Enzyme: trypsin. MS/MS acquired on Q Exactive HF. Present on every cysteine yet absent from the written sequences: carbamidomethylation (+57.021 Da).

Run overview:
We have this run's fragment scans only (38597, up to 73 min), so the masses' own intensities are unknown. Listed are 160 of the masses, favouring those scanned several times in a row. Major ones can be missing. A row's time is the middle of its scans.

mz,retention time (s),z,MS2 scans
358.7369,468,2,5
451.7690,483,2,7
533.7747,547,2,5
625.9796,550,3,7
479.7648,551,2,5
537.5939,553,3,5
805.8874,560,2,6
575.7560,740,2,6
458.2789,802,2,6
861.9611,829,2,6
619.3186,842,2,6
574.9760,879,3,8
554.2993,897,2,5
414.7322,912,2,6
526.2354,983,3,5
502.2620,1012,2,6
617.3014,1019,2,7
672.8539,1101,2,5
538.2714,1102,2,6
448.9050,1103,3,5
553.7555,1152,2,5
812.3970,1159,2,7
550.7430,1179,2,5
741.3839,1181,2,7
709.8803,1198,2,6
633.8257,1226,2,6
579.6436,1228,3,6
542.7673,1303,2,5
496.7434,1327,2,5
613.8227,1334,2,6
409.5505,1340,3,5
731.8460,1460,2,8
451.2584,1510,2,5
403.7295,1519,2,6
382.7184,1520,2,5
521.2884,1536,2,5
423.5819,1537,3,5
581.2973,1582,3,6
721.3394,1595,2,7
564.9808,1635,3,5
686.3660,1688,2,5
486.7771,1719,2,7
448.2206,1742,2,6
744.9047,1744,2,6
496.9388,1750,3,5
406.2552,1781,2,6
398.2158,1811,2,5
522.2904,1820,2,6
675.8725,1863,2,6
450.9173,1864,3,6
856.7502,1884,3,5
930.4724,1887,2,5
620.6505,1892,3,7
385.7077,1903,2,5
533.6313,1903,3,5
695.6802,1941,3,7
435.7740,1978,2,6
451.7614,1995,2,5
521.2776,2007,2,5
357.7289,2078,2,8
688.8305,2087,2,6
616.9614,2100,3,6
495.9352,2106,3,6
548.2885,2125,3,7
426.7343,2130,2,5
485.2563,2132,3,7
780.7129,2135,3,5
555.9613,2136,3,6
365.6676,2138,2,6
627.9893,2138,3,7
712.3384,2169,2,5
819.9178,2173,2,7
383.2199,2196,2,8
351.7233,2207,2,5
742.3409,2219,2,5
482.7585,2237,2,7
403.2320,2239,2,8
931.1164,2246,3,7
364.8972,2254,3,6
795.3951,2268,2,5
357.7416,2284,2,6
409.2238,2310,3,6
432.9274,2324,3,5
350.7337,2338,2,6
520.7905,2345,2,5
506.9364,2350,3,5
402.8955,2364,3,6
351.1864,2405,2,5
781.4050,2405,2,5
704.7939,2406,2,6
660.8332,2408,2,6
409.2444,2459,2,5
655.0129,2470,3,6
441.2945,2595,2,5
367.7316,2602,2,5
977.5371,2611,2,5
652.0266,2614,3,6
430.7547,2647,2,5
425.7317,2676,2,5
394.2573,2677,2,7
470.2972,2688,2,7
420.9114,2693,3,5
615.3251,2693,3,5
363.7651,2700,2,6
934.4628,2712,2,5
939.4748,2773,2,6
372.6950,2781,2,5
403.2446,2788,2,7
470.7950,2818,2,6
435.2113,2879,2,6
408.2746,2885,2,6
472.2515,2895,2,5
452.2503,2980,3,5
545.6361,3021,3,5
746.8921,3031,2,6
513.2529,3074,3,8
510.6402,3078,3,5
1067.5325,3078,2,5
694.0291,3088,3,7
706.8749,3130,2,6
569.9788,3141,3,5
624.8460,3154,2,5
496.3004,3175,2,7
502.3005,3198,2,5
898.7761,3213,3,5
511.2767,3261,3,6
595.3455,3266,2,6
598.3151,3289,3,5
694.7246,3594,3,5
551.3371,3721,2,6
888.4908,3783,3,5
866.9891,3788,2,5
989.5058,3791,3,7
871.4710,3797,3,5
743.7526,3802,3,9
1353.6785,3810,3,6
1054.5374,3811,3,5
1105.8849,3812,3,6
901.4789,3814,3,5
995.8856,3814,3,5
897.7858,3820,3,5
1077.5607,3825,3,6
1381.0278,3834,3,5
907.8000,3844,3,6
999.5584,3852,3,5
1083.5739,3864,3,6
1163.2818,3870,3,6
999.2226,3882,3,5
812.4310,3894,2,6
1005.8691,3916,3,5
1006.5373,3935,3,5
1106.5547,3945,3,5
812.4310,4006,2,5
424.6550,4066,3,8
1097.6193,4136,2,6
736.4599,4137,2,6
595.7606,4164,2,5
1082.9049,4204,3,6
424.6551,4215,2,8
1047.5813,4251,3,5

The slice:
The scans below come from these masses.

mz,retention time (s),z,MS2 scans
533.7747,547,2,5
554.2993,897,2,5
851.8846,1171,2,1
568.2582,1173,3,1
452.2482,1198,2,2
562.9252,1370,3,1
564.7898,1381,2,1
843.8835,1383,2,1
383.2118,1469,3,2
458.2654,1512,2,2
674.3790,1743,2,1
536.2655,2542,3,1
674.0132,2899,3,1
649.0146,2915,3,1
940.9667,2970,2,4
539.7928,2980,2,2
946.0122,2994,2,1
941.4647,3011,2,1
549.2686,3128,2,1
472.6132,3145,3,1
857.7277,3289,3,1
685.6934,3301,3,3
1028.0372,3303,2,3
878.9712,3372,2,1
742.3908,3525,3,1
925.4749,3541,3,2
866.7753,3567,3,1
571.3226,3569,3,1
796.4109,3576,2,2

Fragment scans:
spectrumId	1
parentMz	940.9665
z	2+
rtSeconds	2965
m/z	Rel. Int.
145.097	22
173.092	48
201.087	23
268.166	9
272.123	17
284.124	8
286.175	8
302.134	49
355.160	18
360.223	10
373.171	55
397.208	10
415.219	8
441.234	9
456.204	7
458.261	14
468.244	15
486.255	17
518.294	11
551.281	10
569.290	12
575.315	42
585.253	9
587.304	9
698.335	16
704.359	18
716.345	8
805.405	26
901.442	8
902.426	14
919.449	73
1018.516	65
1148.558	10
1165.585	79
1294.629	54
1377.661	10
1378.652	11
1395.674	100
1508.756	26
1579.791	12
Identified fragments: 360.223 y3 +NVK | 518.294 y5 +GT | 575.315 y6 +G | 704.359 y7 +E | 805.405 y8 +T | 919.449 y9 +N | 1018.516 y10 +V | 1165.585 y11 +F | 1294.629 y12 +E | 587.304 b6 | 716.345 b7 +E | 901.442 y9-H2O | 902.426 y9-NH3 | 1148.558 y11-NH3 | 569.290 b6-H2O | 698.335 b7-H2O | 173.092 internal AE-CO | 201.087 internal AE | 284.124 internal VDS-H2O | 302.134 internal VDS | 415.219 internal VDSL
Plausible peptides:
* TVDSLAEFVNTEGGTNVK | almost certain

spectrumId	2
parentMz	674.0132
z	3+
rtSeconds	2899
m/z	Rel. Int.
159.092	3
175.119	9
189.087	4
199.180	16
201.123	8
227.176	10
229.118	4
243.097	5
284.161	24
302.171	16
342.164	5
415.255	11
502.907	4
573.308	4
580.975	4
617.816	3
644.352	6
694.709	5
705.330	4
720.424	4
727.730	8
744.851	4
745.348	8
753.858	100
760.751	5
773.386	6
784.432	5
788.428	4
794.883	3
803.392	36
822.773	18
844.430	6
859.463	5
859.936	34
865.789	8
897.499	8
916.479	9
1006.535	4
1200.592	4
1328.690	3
Identified fragments: 175.119 y1 +R | 705.330 y13++ | 753.858 y14++ +P | 803.392 y15++ +V | 859.936 y16++ +I | 916.479 y17++ +I | 189.087 b2 +ST | 302.171 b3 +I | 415.255 b4 +I | 744.851 y14-H2O++ | 745.348 y14-NH3++ | 794.883 y15-NH3++ | 284.161 b3-H2O | 199.180 internal II-CO | 227.176 internal II | 159.092 imm(W)
Plausible peptides:
* STIIVPAGSSRDEGWAAFR | highly likely

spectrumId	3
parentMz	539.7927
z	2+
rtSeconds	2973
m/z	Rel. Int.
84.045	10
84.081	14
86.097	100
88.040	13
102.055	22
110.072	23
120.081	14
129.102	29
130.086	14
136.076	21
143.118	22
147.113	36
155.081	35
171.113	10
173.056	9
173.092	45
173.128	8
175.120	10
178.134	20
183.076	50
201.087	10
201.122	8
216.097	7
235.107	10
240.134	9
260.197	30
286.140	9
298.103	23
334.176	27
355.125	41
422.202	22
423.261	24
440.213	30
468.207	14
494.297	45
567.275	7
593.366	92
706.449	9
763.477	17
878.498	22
Identified fragments: 147.113 y1 +K | 260.197 y2 +L | 423.261 y3 +Y | 494.297 y4 +A | 593.366 y5 +V | 706.449 y6 +I | 763.477 y7 +G | 878.498 y8 +D | 201.087 b2 +EA | 129.102 y1-H2O | 130.086 y1-NH3 | 183.076 b2-H2O | 298.103 b3-H2O | 355.125 b4-H2O | 468.207 b5-H2O | 567.275 b6-H2O | 102.055 a1 | 173.092 a2 | 143.118 internal GI-CO | 171.113 internal GI | 173.056 internal DG | 235.107 internal AY | 286.140 internal DGI | 334.176 internal VAY | 84.045 imm(E-H2O) | 84.081 imm(K-NH3) | 86.097 imm(L/I) | 88.040 imm(D) | 136.076 imm(Y)
Plausible peptides:
* EADGIVAYLK | about even
* EADGIVAYIK | about even
The sequence fits with Ile and with Leu.

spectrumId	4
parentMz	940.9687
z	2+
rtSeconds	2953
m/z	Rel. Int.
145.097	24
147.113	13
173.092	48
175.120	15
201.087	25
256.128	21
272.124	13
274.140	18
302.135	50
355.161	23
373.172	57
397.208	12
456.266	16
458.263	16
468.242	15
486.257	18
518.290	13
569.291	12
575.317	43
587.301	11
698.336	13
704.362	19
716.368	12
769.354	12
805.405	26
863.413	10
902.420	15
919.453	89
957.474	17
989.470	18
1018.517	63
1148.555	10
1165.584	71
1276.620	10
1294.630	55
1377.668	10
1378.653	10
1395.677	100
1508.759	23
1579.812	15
The same precursor as scan 1 and at about the same time. Recurring here: that scan's y5, y6, y7, y8, y9, y10, y11 and y12.
Identified fragments: 147.113 y1 +K | 518.290 y5 | 575.317 y6 +G | 704.362 y7 +E | 805.405 y8 +T | 919.453 y9 +N | 1018.517 y10 +V | 1165.584 y11 +F | 1294.630 y12 +E | 587.301 b6 | 863.413 b8 +EF | 902.420 y9-NH3 | 1148.555 y11-NH3 | 1276.620 y12-H2O | 569.291 b6-H2O | 698.336 b7-H2O | 173.092 internal AE-CO | 201.087 internal AE | 302.135 internal VDS
Plausible peptides:
* TVDSLAEFVNTEGGTNVK | almost certain

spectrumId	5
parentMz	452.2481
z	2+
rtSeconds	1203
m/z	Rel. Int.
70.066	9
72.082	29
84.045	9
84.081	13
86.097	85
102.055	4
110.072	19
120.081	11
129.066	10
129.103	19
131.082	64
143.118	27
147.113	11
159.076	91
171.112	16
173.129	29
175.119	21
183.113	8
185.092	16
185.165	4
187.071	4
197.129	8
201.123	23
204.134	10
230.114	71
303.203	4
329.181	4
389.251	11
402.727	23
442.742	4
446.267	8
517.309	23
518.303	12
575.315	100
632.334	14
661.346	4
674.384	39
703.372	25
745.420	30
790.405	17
Identified fragments: 175.119 y1 +R | 389.251 y3 +IT | 575.315 y5 +GE | 674.384 y6 +V | 745.420 y7 +A | 159.076 b2 +SA | 230.114 b3 +A | 329.181 b4 +V | 131.082 a2 | 143.118 internal AV-CO | 171.112 internal AV | 187.071 internal GE | 72.082 imm(V) | 84.045 imm(E-H2O) | 86.097 imm(L/I) | 102.055 imm(E)
Plausible peptides:
* SAAVGEITR | almost certain

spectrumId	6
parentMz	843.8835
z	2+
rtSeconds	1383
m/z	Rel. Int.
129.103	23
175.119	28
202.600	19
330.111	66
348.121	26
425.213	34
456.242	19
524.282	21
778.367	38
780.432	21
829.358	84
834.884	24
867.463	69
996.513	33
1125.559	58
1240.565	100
Identified fragments: 175.119 y1 +R | 425.213 y3 +SY | 524.282 y4 +V | 780.432 y6 +KQ | 867.463 y7 +S | 996.513 y8 +E | 1125.559 y9 +E | 1240.565 y10 +D | 778.367 y13++ +SEV | 348.121 b3 +MSE | 330.111 b3-H2O | 834.884 precursor-H2O++
Plausible peptides:
* MSEVDEESKQVSYR | almost certain

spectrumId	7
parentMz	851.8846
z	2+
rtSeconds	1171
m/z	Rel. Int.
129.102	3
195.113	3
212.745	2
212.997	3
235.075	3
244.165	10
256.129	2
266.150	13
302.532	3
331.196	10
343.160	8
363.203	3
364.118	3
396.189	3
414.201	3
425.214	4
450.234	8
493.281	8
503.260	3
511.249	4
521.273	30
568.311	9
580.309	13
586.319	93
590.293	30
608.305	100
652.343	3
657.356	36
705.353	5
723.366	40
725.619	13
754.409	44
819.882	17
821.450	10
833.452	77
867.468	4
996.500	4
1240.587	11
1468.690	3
Relative to scan 6, the neutral mass is about 16.00 Da heavier. The peaks in common include that scan's y3, y7, y8 and y10. Moved by the same mass: scan 6's b3 to 364.118.
Identified fragments: 425.214 y3 +SYR | 652.343 y5 +QV | 867.468 y7 +SK | 996.500 y8 +E | 1240.587 y10 +DE | 1468.690 y12 +EV | 235.075 b2 +M[+15.9949]S | 364.118 b3 +E | 819.882 precursor-CH4SO++
Plausible peptides:
* M[+15.9949]SEVDEESKQVSYR | highly likely

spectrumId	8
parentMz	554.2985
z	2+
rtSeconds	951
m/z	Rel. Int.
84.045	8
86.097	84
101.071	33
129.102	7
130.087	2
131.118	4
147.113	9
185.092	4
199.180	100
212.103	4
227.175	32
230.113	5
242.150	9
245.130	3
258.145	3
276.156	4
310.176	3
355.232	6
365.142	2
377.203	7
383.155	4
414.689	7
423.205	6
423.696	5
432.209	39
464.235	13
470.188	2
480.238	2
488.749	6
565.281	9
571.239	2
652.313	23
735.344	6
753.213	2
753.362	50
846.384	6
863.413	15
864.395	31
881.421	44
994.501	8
Identified fragments: 147.113 y1 +K | 276.156 y2 +E | 377.203 y3 +T | 464.235 y4 +S | 565.281 y5 +T | 652.313 y6 +S | 753.362 y7 +T | 881.421 y8 +Q | 994.501 y9 +L | 227.175 b2 +LL | 355.232 b3 +Q | 129.102 y1-H2O | 130.087 y1-NH3 | 258.145 y2-H2O | 735.344 y7-H2O | 863.413 y8-H2O | 864.395 y8-NH3 | 432.209 y8-H2O++ | 488.749 y9-H2O++ | 199.180 a2 | 212.103 internal QT-H2O | 230.113 internal QT | 242.150 internal LQ | 84.045 imm(E-H2O) | 86.097 imm(L/I) | 101.071 imm(Q)
Plausible peptides:
* LLQTSTSTEK | almost certain

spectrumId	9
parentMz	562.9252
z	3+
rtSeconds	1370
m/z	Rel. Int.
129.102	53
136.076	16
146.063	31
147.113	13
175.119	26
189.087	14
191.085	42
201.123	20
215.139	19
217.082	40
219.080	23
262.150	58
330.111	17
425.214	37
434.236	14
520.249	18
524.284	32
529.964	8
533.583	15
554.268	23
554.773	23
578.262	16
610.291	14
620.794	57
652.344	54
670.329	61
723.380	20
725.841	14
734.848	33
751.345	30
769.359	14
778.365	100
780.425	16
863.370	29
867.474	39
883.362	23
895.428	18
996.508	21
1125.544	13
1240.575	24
Same neutral mass as scan 6, at another charge and at about the same time. Shared peaks include scan 6's y3, y4, y6, y7, y8, y9, y10 and y13++.
Identified fragments: 175.119 y1 +R | 425.214 y3 +SY | 524.284 y4 +V | 652.344 y5 +Q | 780.425 y6 +K | 867.474 y7 +S | 434.236 y7++ | 996.508 y8 +E | 1125.544 y9 +E | 1240.575 y10 +D | 620.794 y10++ | 670.329 y11++ +V | 734.848 y12++ +E | 778.365 y13++ +S | 219.080 b2 +MS | 554.268 y9-H2O++ | 554.773 y9-NH3++ | 725.841 y12-H2O++ | 769.359 y13-H2O++ | 330.111 b3-H2O | 191.085 a2 | 189.087 internal SE-CO | 217.082 internal SE | 136.076 imm(Y)
Plausible peptides:
* MSEVDEESKQVSYR | almost certain

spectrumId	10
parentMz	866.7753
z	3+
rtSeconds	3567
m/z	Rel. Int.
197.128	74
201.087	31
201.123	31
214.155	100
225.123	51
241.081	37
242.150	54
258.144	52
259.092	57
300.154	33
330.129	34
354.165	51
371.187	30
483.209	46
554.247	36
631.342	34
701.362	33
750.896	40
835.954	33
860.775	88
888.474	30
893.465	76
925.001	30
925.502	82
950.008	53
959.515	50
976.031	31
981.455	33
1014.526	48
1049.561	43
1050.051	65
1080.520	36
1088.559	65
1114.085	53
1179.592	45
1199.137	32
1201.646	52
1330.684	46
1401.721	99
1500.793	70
Identified fragments: 631.342 y7 | 888.474 y9 +EK | 959.515 y10 +A | 1088.559 y11 +E | 1201.646 y12 +I | 1330.684 y13 +E | 1401.721 y14 +A | 701.362 y14++ | 1500.793 y15 +V | 750.896 y15++ | 835.954 y17++ +AV | 893.465 y18++ +D | 950.008 y19++ +I | 1014.526 y20++ +E | 1050.051 y21++ +A | 242.150 b2 +QL | 371.187 b3 +E | 201.123 y2-NH3 | 225.123 b2-NH3 | 354.165 b3-NH3 | 483.209 b4-NH3 | 554.247 b5-NH3 | 981.455 b9-H2O | 1080.520 b10-H2O | 1179.592 b11-H2O | 214.155 a2 | 860.775 precursor-H2O+++ | 201.087 internal EA | 241.081 internal EE-H2O | 258.144 internal EK | 259.092 internal EE | 300.154 internal IDA | 330.129 internal EEA
Plausible peptides:
* QLEEAEIDAVVAEIEAEKAAAEAAK | almost certain

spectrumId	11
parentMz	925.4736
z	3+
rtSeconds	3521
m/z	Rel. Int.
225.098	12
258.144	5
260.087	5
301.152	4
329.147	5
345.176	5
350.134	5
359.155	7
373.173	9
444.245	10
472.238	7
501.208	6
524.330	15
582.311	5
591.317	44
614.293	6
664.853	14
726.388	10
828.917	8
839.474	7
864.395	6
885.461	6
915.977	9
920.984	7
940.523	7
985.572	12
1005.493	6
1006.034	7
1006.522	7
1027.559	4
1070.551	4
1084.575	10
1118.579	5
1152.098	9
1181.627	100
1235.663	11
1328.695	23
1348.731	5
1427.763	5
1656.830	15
Identified fragments: 524.330 y4 | 726.388 y6 +SD | 839.474 y7 +L | 940.523 y8 +T | 1027.559 y9 +S | 1084.575 y10 +G | 1181.627 y11 +P | 591.317 y11++ | 1328.695 y12 +F | 664.853 y12++ | 1427.763 y13 +V | 1656.830 y16 +GGD | 828.917 y16++ | 885.461 y17++ +I | 920.984 y18++ +A | 1006.034 y20++ +GI | 1070.551 y21++ +E | 1152.098 y22++ +Y | 373.173 b4 | 472.238 b5 +V | 1005.493 b10 | 1118.579 b11 +I | 582.311 y11-H2O++ | 345.176 a4 | 444.245 a5 | 329.147 internal GGDV | 350.134 internal YEG
Plausible peptides:
* VTDGVYEGIAIGGDVFPGSTLSDHVLR | almost certain
Probably mixed in: HSEFISYPISLWIEK, 2+, precursor 924.98. Ions: 225.098 b2 | 501.208 b4 | 614.293 b5 | 985.572 y8 | 1235.663 y10

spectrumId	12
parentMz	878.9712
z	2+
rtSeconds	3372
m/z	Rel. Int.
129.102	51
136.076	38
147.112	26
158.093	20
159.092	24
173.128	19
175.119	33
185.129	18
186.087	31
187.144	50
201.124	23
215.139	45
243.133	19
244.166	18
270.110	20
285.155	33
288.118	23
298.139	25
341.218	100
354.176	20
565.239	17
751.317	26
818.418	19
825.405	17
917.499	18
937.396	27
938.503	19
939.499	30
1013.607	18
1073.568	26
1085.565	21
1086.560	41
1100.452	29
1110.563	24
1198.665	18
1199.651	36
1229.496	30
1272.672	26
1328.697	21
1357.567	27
Identified fragments: 147.112 y1 +K | 244.166 y2 +P | 341.218 y3 +P | 818.418 y6 +YWQ | 1073.568 y9 +GVV | 1272.672 y11 +AQ | 186.087 b2 +NA | 285.155 b3 +V | 129.102 y1-H2O | 354.176 b4-H2O | 1085.565 b11-NH3 | 158.093 a2 | 136.076 imm(Y) | 159.092 imm(W)
Plausible peptides:
* NAVSLAQGVVYWQPPK | almost certain
Probably mixed in: GETLQEYWWCTER, 2+, precursor 879.38. Ions: 175.119 y1 | 288.118 b3 | 565.239 y4 | 751.317 y5 | 937.396 y6 | 1229.496 y8 | 1357.567 y9

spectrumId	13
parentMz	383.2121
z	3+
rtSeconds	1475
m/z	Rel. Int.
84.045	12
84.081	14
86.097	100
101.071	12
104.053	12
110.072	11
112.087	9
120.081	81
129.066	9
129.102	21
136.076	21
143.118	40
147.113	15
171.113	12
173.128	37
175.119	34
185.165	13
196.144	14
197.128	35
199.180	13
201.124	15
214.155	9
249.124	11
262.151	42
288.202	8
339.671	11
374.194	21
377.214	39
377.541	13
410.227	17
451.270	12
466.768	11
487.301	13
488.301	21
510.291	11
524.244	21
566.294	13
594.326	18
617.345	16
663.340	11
Identified fragments: 175.119 y1 +R | 288.202 y2 +L | 451.270 y3 +Y | 566.294 y4 +D | 663.340 y5 +P | 410.227 y6++ +R | 466.768 y7++ +L | 510.291 y8++ +S | 101.071 a1 | 377.214 precursor-H2O+++ | 377.541 precursor-NH3+++ | 84.045 imm(Q-NH3) | 86.097 imm(L/I) | 112.087 imm(R-NH3) | 136.076 imm(Y)
Plausible peptides:
* QSLRPDYLR | almost certain

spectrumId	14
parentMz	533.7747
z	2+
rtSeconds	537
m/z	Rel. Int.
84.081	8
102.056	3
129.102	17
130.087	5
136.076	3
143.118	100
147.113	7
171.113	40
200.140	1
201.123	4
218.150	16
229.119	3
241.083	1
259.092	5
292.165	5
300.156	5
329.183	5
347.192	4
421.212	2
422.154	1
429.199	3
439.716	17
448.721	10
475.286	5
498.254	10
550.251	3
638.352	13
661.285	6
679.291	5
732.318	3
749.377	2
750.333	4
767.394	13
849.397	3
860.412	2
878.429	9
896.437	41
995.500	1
Identified fragments: none made
Plausible peptides: no peptide assigned

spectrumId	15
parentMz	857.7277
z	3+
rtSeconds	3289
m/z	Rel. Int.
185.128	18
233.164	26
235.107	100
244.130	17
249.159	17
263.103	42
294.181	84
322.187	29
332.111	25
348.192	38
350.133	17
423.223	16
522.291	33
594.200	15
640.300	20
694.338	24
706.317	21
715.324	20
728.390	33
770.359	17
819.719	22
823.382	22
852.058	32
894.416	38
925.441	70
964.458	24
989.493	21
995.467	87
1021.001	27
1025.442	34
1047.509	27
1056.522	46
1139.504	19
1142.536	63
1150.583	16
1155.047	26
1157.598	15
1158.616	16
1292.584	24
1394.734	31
Identified fragments: 294.181 y2 +FK | 423.223 y3 +E | 522.291 y4 +V | 694.338 y6 +GD | 823.382 y7 +E | 894.416 y8 +A | 995.467 y9 +T | 1142.536 y10 +F | 640.300 y11++ +H | 925.441 y16++ | 989.493 y17++ +K | 1155.047 y20++ +SDE | 770.359 y20+++ | 263.103 b2 +DF | 350.133 b3 +S | 594.200 b5 +DE | 1292.584 b11 | 715.324 b12++ +H | 1025.442 b18++ | 1139.504 b20++ +VE | 706.317 b12-H2O++ | 235.107 a2 | 852.058 precursor-NH3+++ | 185.128 internal LA | 332.111 internal SDE
Plausible peptides:
* DFSDEKPLAW[+15.9949]SHFTAEGDVEFK | about even
* DFSDEKP[+15.9949]LAWSHFTAEGDVEFK | less likely
Too few site-determining ions to place the modification firmly.

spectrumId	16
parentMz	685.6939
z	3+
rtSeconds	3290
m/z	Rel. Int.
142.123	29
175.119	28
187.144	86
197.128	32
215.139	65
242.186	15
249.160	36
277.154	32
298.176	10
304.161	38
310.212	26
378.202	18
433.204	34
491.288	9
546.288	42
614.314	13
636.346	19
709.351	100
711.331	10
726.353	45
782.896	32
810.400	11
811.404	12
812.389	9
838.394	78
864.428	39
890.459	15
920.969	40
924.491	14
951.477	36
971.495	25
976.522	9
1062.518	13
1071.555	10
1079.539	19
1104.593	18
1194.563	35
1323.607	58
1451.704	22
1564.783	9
Identified fragments: 175.119 y1 +R | 304.161 y2 +E | 433.204 y3 +E | 546.288 y4 +L | 709.351 y5 +Y | 838.394 y6 +E | 951.477 y7 +L | 1079.539 y8 +Q | 1194.563 y9 +D | 1323.607 y10 +E | 1451.704 y11 +K | 726.353 y11++ | 1564.783 y12 +L | 782.896 y12++ | 864.428 y13++ +Y | 920.969 y14++ +L | 614.314 y14+++ | 971.495 y15++ +T | 215.139 b2 +IT | 491.288 b4 +LY | 1104.593 b9 | 1062.518 y8-NH3 | 197.128 b2-H2O | 310.212 b3-H2O | 187.144 a2 | 242.186 internal LK | 249.160 internal LY-CO | 277.154 internal LY | 378.202 internal TLY
Plausible peptides:
* ITLYLKEDQLEYLEER | almost certain

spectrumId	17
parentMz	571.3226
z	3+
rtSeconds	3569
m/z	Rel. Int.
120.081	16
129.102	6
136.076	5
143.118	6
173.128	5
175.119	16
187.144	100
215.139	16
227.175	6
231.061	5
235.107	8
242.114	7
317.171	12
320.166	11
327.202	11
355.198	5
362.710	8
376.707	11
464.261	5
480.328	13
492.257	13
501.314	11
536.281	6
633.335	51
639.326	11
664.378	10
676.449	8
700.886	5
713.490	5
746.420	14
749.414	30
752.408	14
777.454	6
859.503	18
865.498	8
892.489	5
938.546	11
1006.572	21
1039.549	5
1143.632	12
Identified fragments: 175.119 y1 +R | 536.281 y4 +FVD | 633.335 y5 +P | 317.171 y5++ | 746.420 y6 +I | 859.503 y7 +L | 1006.572 y8 +F | 1143.632 y9 +H | 700.886 y12++ +SGI | 749.414 y13++ +P | 215.139 b2 +TL | 187.144 a2 | 227.175 internal LI | 242.114 internal PSG | 355.198 internal LPSG | 492.257 internal PSGIH | 639.326 internal PSGIHF | 120.081 imm(F)
Plausible peptides:
* TLPSGIHFLIPFVDR | almost certain

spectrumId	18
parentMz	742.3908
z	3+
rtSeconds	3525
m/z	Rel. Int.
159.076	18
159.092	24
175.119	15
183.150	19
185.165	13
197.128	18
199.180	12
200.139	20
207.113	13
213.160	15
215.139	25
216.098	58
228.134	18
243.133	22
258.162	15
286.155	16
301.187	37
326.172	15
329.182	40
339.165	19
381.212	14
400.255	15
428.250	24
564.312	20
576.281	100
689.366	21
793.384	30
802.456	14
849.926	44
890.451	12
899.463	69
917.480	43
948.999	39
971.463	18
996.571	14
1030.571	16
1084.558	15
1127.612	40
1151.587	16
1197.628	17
Identified fragments: 381.212 y3 +SFK | 1151.587 y10 | 793.384 y14++ | 849.926 y15++ +L | 899.463 y16++ +V | 948.999 y17++ +V | 159.076 b2 +TG | 216.098 b3 +G | 329.182 b4 +L | 428.250 b5 +V | 890.451 y16-H2O++ | 301.187 a4 | 400.255 a5 | 228.134 internal GGL
Plausible peptides:
* TGGLVVLAESFGHSVFKDSFK | highly likely

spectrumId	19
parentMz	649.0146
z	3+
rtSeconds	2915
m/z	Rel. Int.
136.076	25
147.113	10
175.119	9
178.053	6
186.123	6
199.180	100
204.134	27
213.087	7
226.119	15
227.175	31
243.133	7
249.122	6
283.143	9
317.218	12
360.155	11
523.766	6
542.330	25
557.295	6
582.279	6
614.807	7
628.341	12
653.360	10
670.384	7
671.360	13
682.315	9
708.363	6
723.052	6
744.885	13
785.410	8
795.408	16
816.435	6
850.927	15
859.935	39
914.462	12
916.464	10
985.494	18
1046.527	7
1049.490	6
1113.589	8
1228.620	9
Identified fragments: 147.113 y1 +K | 204.134 y2 +G | 317.218 y3 +I | 542.330 y5 +PQ | 670.384 y6 +Q | 785.410 y7 +D | 914.462 y8 +E | 985.494 y9 +A | 1113.589 y10 +K | 557.295 y10++ | 1228.620 y11 +D | 614.807 y11++ | 671.360 y12++ +L | 744.885 y13++ +F | 795.408 y14++ +T | 859.935 y15++ +E | 916.464 y16++ +I | 227.175 b2 +LI | 186.123 y2-H2O | 653.360 y6-NH3 | 850.927 y15-H2O++ | 199.180 a2 | 226.119 internal QP | 243.133 internal IE | 249.122 internal TF
Plausible peptides:
* LIETFLDKAEDQPQIGK | almost certain

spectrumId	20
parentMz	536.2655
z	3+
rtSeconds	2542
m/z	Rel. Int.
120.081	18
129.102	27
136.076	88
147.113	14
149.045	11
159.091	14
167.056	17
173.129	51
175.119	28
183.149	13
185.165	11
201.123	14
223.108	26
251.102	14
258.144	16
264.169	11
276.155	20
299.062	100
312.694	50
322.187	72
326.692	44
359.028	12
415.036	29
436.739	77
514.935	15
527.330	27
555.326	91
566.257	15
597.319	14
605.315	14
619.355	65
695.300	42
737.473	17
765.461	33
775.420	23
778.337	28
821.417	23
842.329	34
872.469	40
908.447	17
Identified fragments: 175.119 y1 +R | 322.187 y2 +F | 566.257 y4 +ED | 695.300 y5 +E | 842.329 y6 +M[+15.9949] | 555.326 b5 | 326.692 b6++ +P | 765.461 b7 +L | 778.337 y6-CH4SO | 527.330 a5 | 514.935 precursor-CH4SO+++ | 120.081 imm(F)
Plausible peptides:
* LRDGLPLM[+15.9949]EEDFR | more likely than not
* LRDGIPLM[+15.9949]EEDFR | less likely
The sequence fits with Ile and with Leu.

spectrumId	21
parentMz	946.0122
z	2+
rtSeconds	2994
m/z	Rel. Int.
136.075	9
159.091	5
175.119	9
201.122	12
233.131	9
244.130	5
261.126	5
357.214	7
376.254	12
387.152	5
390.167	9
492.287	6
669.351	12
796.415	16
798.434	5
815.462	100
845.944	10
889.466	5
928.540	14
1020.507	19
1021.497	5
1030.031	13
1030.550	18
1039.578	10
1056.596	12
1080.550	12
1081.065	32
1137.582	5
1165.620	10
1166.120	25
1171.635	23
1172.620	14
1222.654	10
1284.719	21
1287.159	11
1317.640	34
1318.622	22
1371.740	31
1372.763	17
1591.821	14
Identified fragments: 376.254 y3 +TKK | 815.462 y7 | 928.540 y8 +I | 1056.596 y9 +Q | 1171.635 y10 +D | 1284.719 y11 +L | 1371.740 y12 +S | 1591.821 y14 +GY | 796.415 y14++ | 845.944 y15++ +V | 889.466 y16++ +S | 201.122 b2 +LS | 357.214 b4 +VG | 798.434 y7-NH3 | 1039.578 y9-NH3 | 244.130 internal SVG | 669.351 internal PNDITK | 136.075 imm(Y)
Plausible peptides:
* LSVGYSLDQIPNDITKK | almost certain

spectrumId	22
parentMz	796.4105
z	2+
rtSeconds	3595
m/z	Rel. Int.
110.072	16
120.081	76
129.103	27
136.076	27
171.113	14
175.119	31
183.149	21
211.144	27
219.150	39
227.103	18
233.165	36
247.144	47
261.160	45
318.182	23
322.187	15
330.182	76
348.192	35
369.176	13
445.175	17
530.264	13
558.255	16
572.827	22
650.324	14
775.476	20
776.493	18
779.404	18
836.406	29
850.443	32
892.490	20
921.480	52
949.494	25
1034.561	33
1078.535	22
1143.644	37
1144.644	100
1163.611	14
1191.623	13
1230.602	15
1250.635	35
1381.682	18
Identified fragments: 175.119 y1 +R | 322.187 y2 +F | 779.404 y6 | 850.443 y7 +A | 921.480 y8 +A | 1034.561 y9 +I | 1163.611 y10 +E | 1250.635 y11 +S | 1381.682 y12 +M | 211.144 b2 +LP | 558.255 b5 +MSE | 183.149 a2 | 530.264 a5 | 445.175 internal PMSE | 120.081 imm(F)
Plausible peptides:
* LPMSEIAATINEFR | almost certain

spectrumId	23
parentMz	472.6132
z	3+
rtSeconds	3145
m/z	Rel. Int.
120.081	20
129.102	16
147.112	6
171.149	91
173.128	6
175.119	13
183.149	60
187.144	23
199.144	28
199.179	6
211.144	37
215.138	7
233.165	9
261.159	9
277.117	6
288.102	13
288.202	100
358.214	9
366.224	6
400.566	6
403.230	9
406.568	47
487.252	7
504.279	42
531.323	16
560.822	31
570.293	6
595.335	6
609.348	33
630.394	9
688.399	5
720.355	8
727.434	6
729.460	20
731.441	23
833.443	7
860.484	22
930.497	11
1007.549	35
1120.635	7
Identified fragments: 175.119 y1 +R | 288.202 y2 +L | 403.230 y3 +D | 531.323 y4 +K | 630.394 y5 +V | 731.441 y6 +T | 366.224 y6++ | 860.484 y7 +E | 1007.549 y8 +F | 504.279 y8++ | 1120.635 y9 +L | 560.822 y9++ | 609.348 y10++ +P | 406.568 y10+++ | 199.144 b2 +VV | 171.149 a2 | 183.149 internal PL-CO | 211.144 internal PL | 233.165 internal LF-CO | 261.159 internal LF | 277.117 internal FE | 358.214 internal PLF | 487.252 internal PLFE | 120.081 imm(F)
Plausible peptides:
* VVPLFETVKDLR | almost certain

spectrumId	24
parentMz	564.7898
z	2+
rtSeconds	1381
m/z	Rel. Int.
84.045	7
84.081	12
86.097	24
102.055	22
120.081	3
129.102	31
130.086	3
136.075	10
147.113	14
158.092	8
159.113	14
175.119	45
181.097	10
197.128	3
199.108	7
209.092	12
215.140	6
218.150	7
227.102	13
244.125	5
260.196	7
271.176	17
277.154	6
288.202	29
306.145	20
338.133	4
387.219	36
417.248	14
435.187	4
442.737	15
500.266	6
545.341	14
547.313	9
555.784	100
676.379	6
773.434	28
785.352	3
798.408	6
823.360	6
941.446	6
Identified fragments: 175.119 y1 +R | 288.202 y2 +L | 417.248 y3 +E | 545.341 y4 +K | 676.379 y5 +M | 773.434 y6 +P | 387.219 y6++ | 500.266 y8++ +PE | 227.102 b2 +EP | 158.092 y1-NH3 | 271.176 y2-NH3 | 442.737 y7-H2O++ | 209.092 b2-H2O | 338.133 b3-H2O | 435.187 b4-H2O | 823.360 b7-H2O | 102.055 a1 | 199.108 a2 | 555.784 precursor-H2O++ | 84.045 imm(E-H2O) | 84.081 imm(K-NH3) | 86.097 imm(L/I)
Plausible peptides:
* EPEPMKELR | almost certain

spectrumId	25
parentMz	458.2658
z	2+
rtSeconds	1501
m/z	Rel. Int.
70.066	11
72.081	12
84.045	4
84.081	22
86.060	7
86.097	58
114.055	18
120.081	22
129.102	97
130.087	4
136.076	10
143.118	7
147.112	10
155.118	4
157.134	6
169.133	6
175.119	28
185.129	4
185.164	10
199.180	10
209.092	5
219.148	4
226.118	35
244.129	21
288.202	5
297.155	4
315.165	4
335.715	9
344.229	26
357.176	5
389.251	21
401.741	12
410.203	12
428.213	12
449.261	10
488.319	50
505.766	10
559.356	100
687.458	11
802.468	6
Identified fragments: 175.119 y1 +R | 288.202 y2 +I | 389.251 y3 +T | 488.319 y4 +V | 559.356 y5 +A | 344.229 y6++ +K | 401.741 y7++ +D | 114.055 b1 +[+42.0106]-A | 357.176 b3 +DK | 428.213 b4 +A | 335.715 y6-NH3++ | 410.203 b4-H2O | 86.060 a1 | 449.261 precursor-H2O++ | 244.129 internal DK | 315.165 internal DKA | 72.081 imm(V) | 84.081 imm(K-NH3) | 86.097 imm(L/I)
Plausible peptides:
* [+42.0106]-ADKAVTIR | almost certain

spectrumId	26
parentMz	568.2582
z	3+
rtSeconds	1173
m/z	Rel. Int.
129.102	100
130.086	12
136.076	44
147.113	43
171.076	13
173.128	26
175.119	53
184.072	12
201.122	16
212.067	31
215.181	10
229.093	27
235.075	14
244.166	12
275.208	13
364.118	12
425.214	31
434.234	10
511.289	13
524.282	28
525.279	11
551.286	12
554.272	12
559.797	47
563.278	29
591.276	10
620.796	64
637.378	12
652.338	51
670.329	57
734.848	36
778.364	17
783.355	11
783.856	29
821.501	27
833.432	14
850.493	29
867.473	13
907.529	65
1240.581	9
The same neutral mass as scan 7, in a different charge state and at about the same time. Recurring here: scan 7's b2, b3, y3, y5, y7 and y10.
Identified fragments: 175.119 y1 +R | 425.214 y3 +SY | 524.282 y4 +V | 652.338 y5 +Q | 867.473 y7 +SK | 434.234 y7++ | 563.278 y9++ +EE | 1240.581 y10 +D | 620.796 y10++ | 670.329 y11++ +V | 734.848 y12++ +E | 778.364 y13++ +S | 235.075 b2 +M[+15.9949]S | 364.118 b3 +E | 554.272 y9-H2O++ | 171.076 b2-CH4SO | 136.076 imm(Y)
Plausible peptides:
* M[+15.9949]SEVDEESKQVSYR | almost certain

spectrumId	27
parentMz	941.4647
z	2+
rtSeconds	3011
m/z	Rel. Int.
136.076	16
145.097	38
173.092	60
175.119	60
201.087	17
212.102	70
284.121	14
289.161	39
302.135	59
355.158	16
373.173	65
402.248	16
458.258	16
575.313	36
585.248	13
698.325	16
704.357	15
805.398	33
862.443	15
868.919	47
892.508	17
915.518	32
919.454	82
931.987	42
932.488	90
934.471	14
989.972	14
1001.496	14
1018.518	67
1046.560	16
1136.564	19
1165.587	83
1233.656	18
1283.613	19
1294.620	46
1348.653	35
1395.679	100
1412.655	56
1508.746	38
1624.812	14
Identified fragments: 575.313 y6 | 704.357 y7 +E | 805.398 y8 +T | 919.454 y9 +N | 1018.518 y10 +V | 1165.587 y11 +F | 1294.620 y12 +E | 1001.496 y10-NH3 | 1348.653 y13-NH3 | 698.325 b7-H2O | 302.135 internal VDS
Plausible peptides:
* TVDSLAEFVNTEGGTNVK as its M+1 isotope | highly likely

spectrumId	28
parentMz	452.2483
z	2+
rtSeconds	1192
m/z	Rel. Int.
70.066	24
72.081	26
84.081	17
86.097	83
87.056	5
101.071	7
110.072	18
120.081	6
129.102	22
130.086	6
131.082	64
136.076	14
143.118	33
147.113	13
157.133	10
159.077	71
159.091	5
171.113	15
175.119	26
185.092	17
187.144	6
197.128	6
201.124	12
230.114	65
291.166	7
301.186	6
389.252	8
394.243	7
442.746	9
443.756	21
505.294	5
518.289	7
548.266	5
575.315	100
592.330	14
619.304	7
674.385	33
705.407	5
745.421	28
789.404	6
The same precursor as scan 5 and at about the same time. The peaks in common include scan 5's b2, b3, y1, y3, y5, y6 and y7.
Identified fragments: 175.119 y1 +R | 389.252 y3 +IT | 518.289 y4 +E | 575.315 y5 +G | 674.385 y6 +V | 745.421 y7 +A | 159.077 b2 +SA | 230.114 b3 +A | 131.082 a2 | 143.118 internal AV-CO | 171.113 internal AV | 72.081 imm(V) | 86.097 imm(L/I)
Plausible peptides:
* SAAVGEITR | almost certain

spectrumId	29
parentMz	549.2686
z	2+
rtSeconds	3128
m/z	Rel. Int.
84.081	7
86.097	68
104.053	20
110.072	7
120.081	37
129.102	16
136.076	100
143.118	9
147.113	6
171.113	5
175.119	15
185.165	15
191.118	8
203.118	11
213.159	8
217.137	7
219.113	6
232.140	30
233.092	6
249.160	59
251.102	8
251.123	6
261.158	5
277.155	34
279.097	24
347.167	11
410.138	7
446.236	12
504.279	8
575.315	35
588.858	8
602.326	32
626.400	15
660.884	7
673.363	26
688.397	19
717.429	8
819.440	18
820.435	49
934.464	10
Identified fragments: 175.119 y1 +R | 504.279 y4 +ELS | 575.315 y5 +A | 688.397 y6 +L | 819.440 y7 +M | 934.464 y8 +D | 279.097 b2 +YD | 410.138 b3 +M | 251.102 a2 | 86.097 imm(L/I) | 104.053 imm(M) | 136.076 imm(Y)
Plausible peptides:
* YDMLAELSR | almost certain
Probably mixed in: YLFAGVVDGR, 2+, precursor 548.79. Ions: 232.140 y2 | 277.155 b2 | 347.167 y3 | 446.236 y4 | 602.326 y6 | 673.363 y7 | 820.435 y8

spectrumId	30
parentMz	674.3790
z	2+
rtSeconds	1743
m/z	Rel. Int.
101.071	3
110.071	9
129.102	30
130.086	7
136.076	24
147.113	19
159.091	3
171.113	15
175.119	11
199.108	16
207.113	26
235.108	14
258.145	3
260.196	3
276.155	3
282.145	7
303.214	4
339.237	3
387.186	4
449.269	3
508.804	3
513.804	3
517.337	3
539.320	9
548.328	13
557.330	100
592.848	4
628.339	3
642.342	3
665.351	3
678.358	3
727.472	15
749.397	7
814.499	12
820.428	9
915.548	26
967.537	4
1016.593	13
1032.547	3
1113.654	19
Identified fragments: 147.113 y1 +K | 276.155 y2 +E | 517.337 y4 +KI | 727.472 y6 +PL | 814.499 y7 +S | 915.548 y8 +T | 1016.593 y9 +T | 508.804 y9++ | 1113.654 y10 +P | 557.330 y10++ | 592.848 y11++ +A | 235.108 b2 +YA | 129.102 y1-H2O | 130.086 y1-NH3 | 258.145 y2-H2O | 449.269 y8-H2O++ | 548.328 y10-H2O++ | 207.113 a2 | 171.113 internal PT-CO | 199.108 internal PT | 339.237 internal PLK | 387.186 internal PTTS | 136.076 imm(Y)
Plausible peptides:
* YAPTTSPLKIEK | almost certain

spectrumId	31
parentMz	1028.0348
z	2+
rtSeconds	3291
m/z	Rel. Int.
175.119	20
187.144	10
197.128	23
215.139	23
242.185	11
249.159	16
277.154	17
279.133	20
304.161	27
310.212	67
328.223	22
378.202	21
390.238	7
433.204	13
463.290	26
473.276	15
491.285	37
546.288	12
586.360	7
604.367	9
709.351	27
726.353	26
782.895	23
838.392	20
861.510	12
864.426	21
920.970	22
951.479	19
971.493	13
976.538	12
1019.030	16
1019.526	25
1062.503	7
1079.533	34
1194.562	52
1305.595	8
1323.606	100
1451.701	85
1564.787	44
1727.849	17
The same neutral mass as scan 16, at another charge and at about the same time. The peaks in common include scan 16's y10, y11, y11++, y12, y12++, y13++, y14++ and y15++.
Identified fragments: 175.119 y1 +R | 304.161 y2 +E | 433.204 y3 +E | 546.288 y4 +L | 709.351 y5 +Y | 838.392 y6 +E | 951.479 y7 +L | 1079.533 y8 +Q | 1194.562 y9 +D | 1323.606 y10 +E | 1451.701 y11 +K | 726.353 y11++ | 1564.787 y12 +L | 782.895 y12++ | 1727.849 y13 +Y | 864.426 y13++ | 920.970 y14++ +L | 971.493 y15++ +T | 215.139 b2 +IT | 328.223 b3 +L | 491.285 b4 +Y | 604.367 b5 +L | 861.510 b7 +KE | 976.538 b8 +D | 1062.503 y8-NH3 | 1305.595 y10-H2O | 197.128 b2-H2O | 310.212 b3-H2O | 473.276 b4-H2O | 586.360 b5-H2O | 187.144 a2 | 463.290 a4 | 1019.030 precursor-H2O++ | 1019.526 precursor-NH3++ | 242.185 internal LK | 249.159 internal LY-CO | 277.154 internal LY | 378.202 internal TLY | 390.238 internal LYL
Plausible peptides:
* ITLYLKEDQLEYLEER | almost certain

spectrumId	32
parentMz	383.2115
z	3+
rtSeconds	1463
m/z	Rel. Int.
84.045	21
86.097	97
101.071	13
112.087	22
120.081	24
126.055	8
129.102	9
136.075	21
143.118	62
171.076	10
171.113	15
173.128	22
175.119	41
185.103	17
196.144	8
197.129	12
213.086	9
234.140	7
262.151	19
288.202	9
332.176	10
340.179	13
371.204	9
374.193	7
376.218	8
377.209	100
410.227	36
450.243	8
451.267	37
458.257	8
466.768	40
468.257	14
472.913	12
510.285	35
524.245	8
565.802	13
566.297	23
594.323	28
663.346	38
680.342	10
The same precursor as scan 13 and at about the same time. The peaks in common include that scan's y1, y2, y3, y4, y5, y6++, y7++ and y8++.
Identified fragments: 175.119 y1 +R | 288.202 y2 +L | 451.267 y3 +Y | 566.297 y4 +D | 663.346 y5 +P | 332.176 y5++ | 410.227 y6++ +R | 466.768 y7++ +L | 510.285 y8++ +S | 458.257 y7-NH3++ | 468.257 b4-NH3 | 234.140 b4-H2O++ | 680.342 b6-NH3 | 340.179 b6-H2O++ | 101.071 a1 | 377.209 precursor-H2O+++ | 213.086 internal PD | 84.045 imm(Q-NH3) | 86.097 imm(L/I) | 112.087 imm(R-NH3) | 136.075 imm(Y)
Plausible peptides:
* QSLRPDYLR | almost certain

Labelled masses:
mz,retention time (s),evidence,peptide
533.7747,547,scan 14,no label
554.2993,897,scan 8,LLQTSTSTEK
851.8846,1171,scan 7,M[+15.9949]SEVDEESKQVSYR
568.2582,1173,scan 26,M[+15.9949]SEVDEESKQVSYR
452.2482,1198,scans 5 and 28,SAAVGEITR
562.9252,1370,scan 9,MSEVDEESKQVSYR
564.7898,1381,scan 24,EPEPMKELR
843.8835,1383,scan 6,MSEVDEESKQVSYR
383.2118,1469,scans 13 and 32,QSLRPDYLR
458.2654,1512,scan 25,[+42.0106]-ADKAVTIR
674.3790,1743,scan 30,YAPTTSPLKIEK
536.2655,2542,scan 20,LRDGLPLM[+15.9949]EEDFR (I or L uncertain)
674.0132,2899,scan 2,STIIVPAGSSRDEGWAAFR
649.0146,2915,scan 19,LIETFLDKAEDQPQIGK
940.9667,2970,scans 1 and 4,TVDSLAEFVNTEGGTNVK
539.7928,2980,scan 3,EADGIVAYLK (I or L uncertain)
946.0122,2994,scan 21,LSVGYSLDQIPNDITKK
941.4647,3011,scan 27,TVDSLAEFVNTEGGTNVK as its M+1 isotope
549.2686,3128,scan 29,YDMLAELSR
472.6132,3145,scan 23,VVPLFETVKDLR
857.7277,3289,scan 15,DFSDEKPLAW[+15.9949]SHFTAEGDVEFK (only a guess)
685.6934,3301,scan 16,ITLYLKEDQLEYLEER
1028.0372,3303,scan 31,ITLYLKEDQLEYLEER
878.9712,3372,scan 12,NAVSLAQGVVYWQPPK
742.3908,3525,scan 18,TGGLVVLAESFGHSVFKDSFK
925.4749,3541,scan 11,VTDGVYEGIAIGGDVFPGSTLSDHVLR
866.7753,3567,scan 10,QLEEAEIDAVVAEIEAEKAAAEAAK
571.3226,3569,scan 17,TLPSGIHFLIPFVDR
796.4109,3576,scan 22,LPMSEIAATINEFR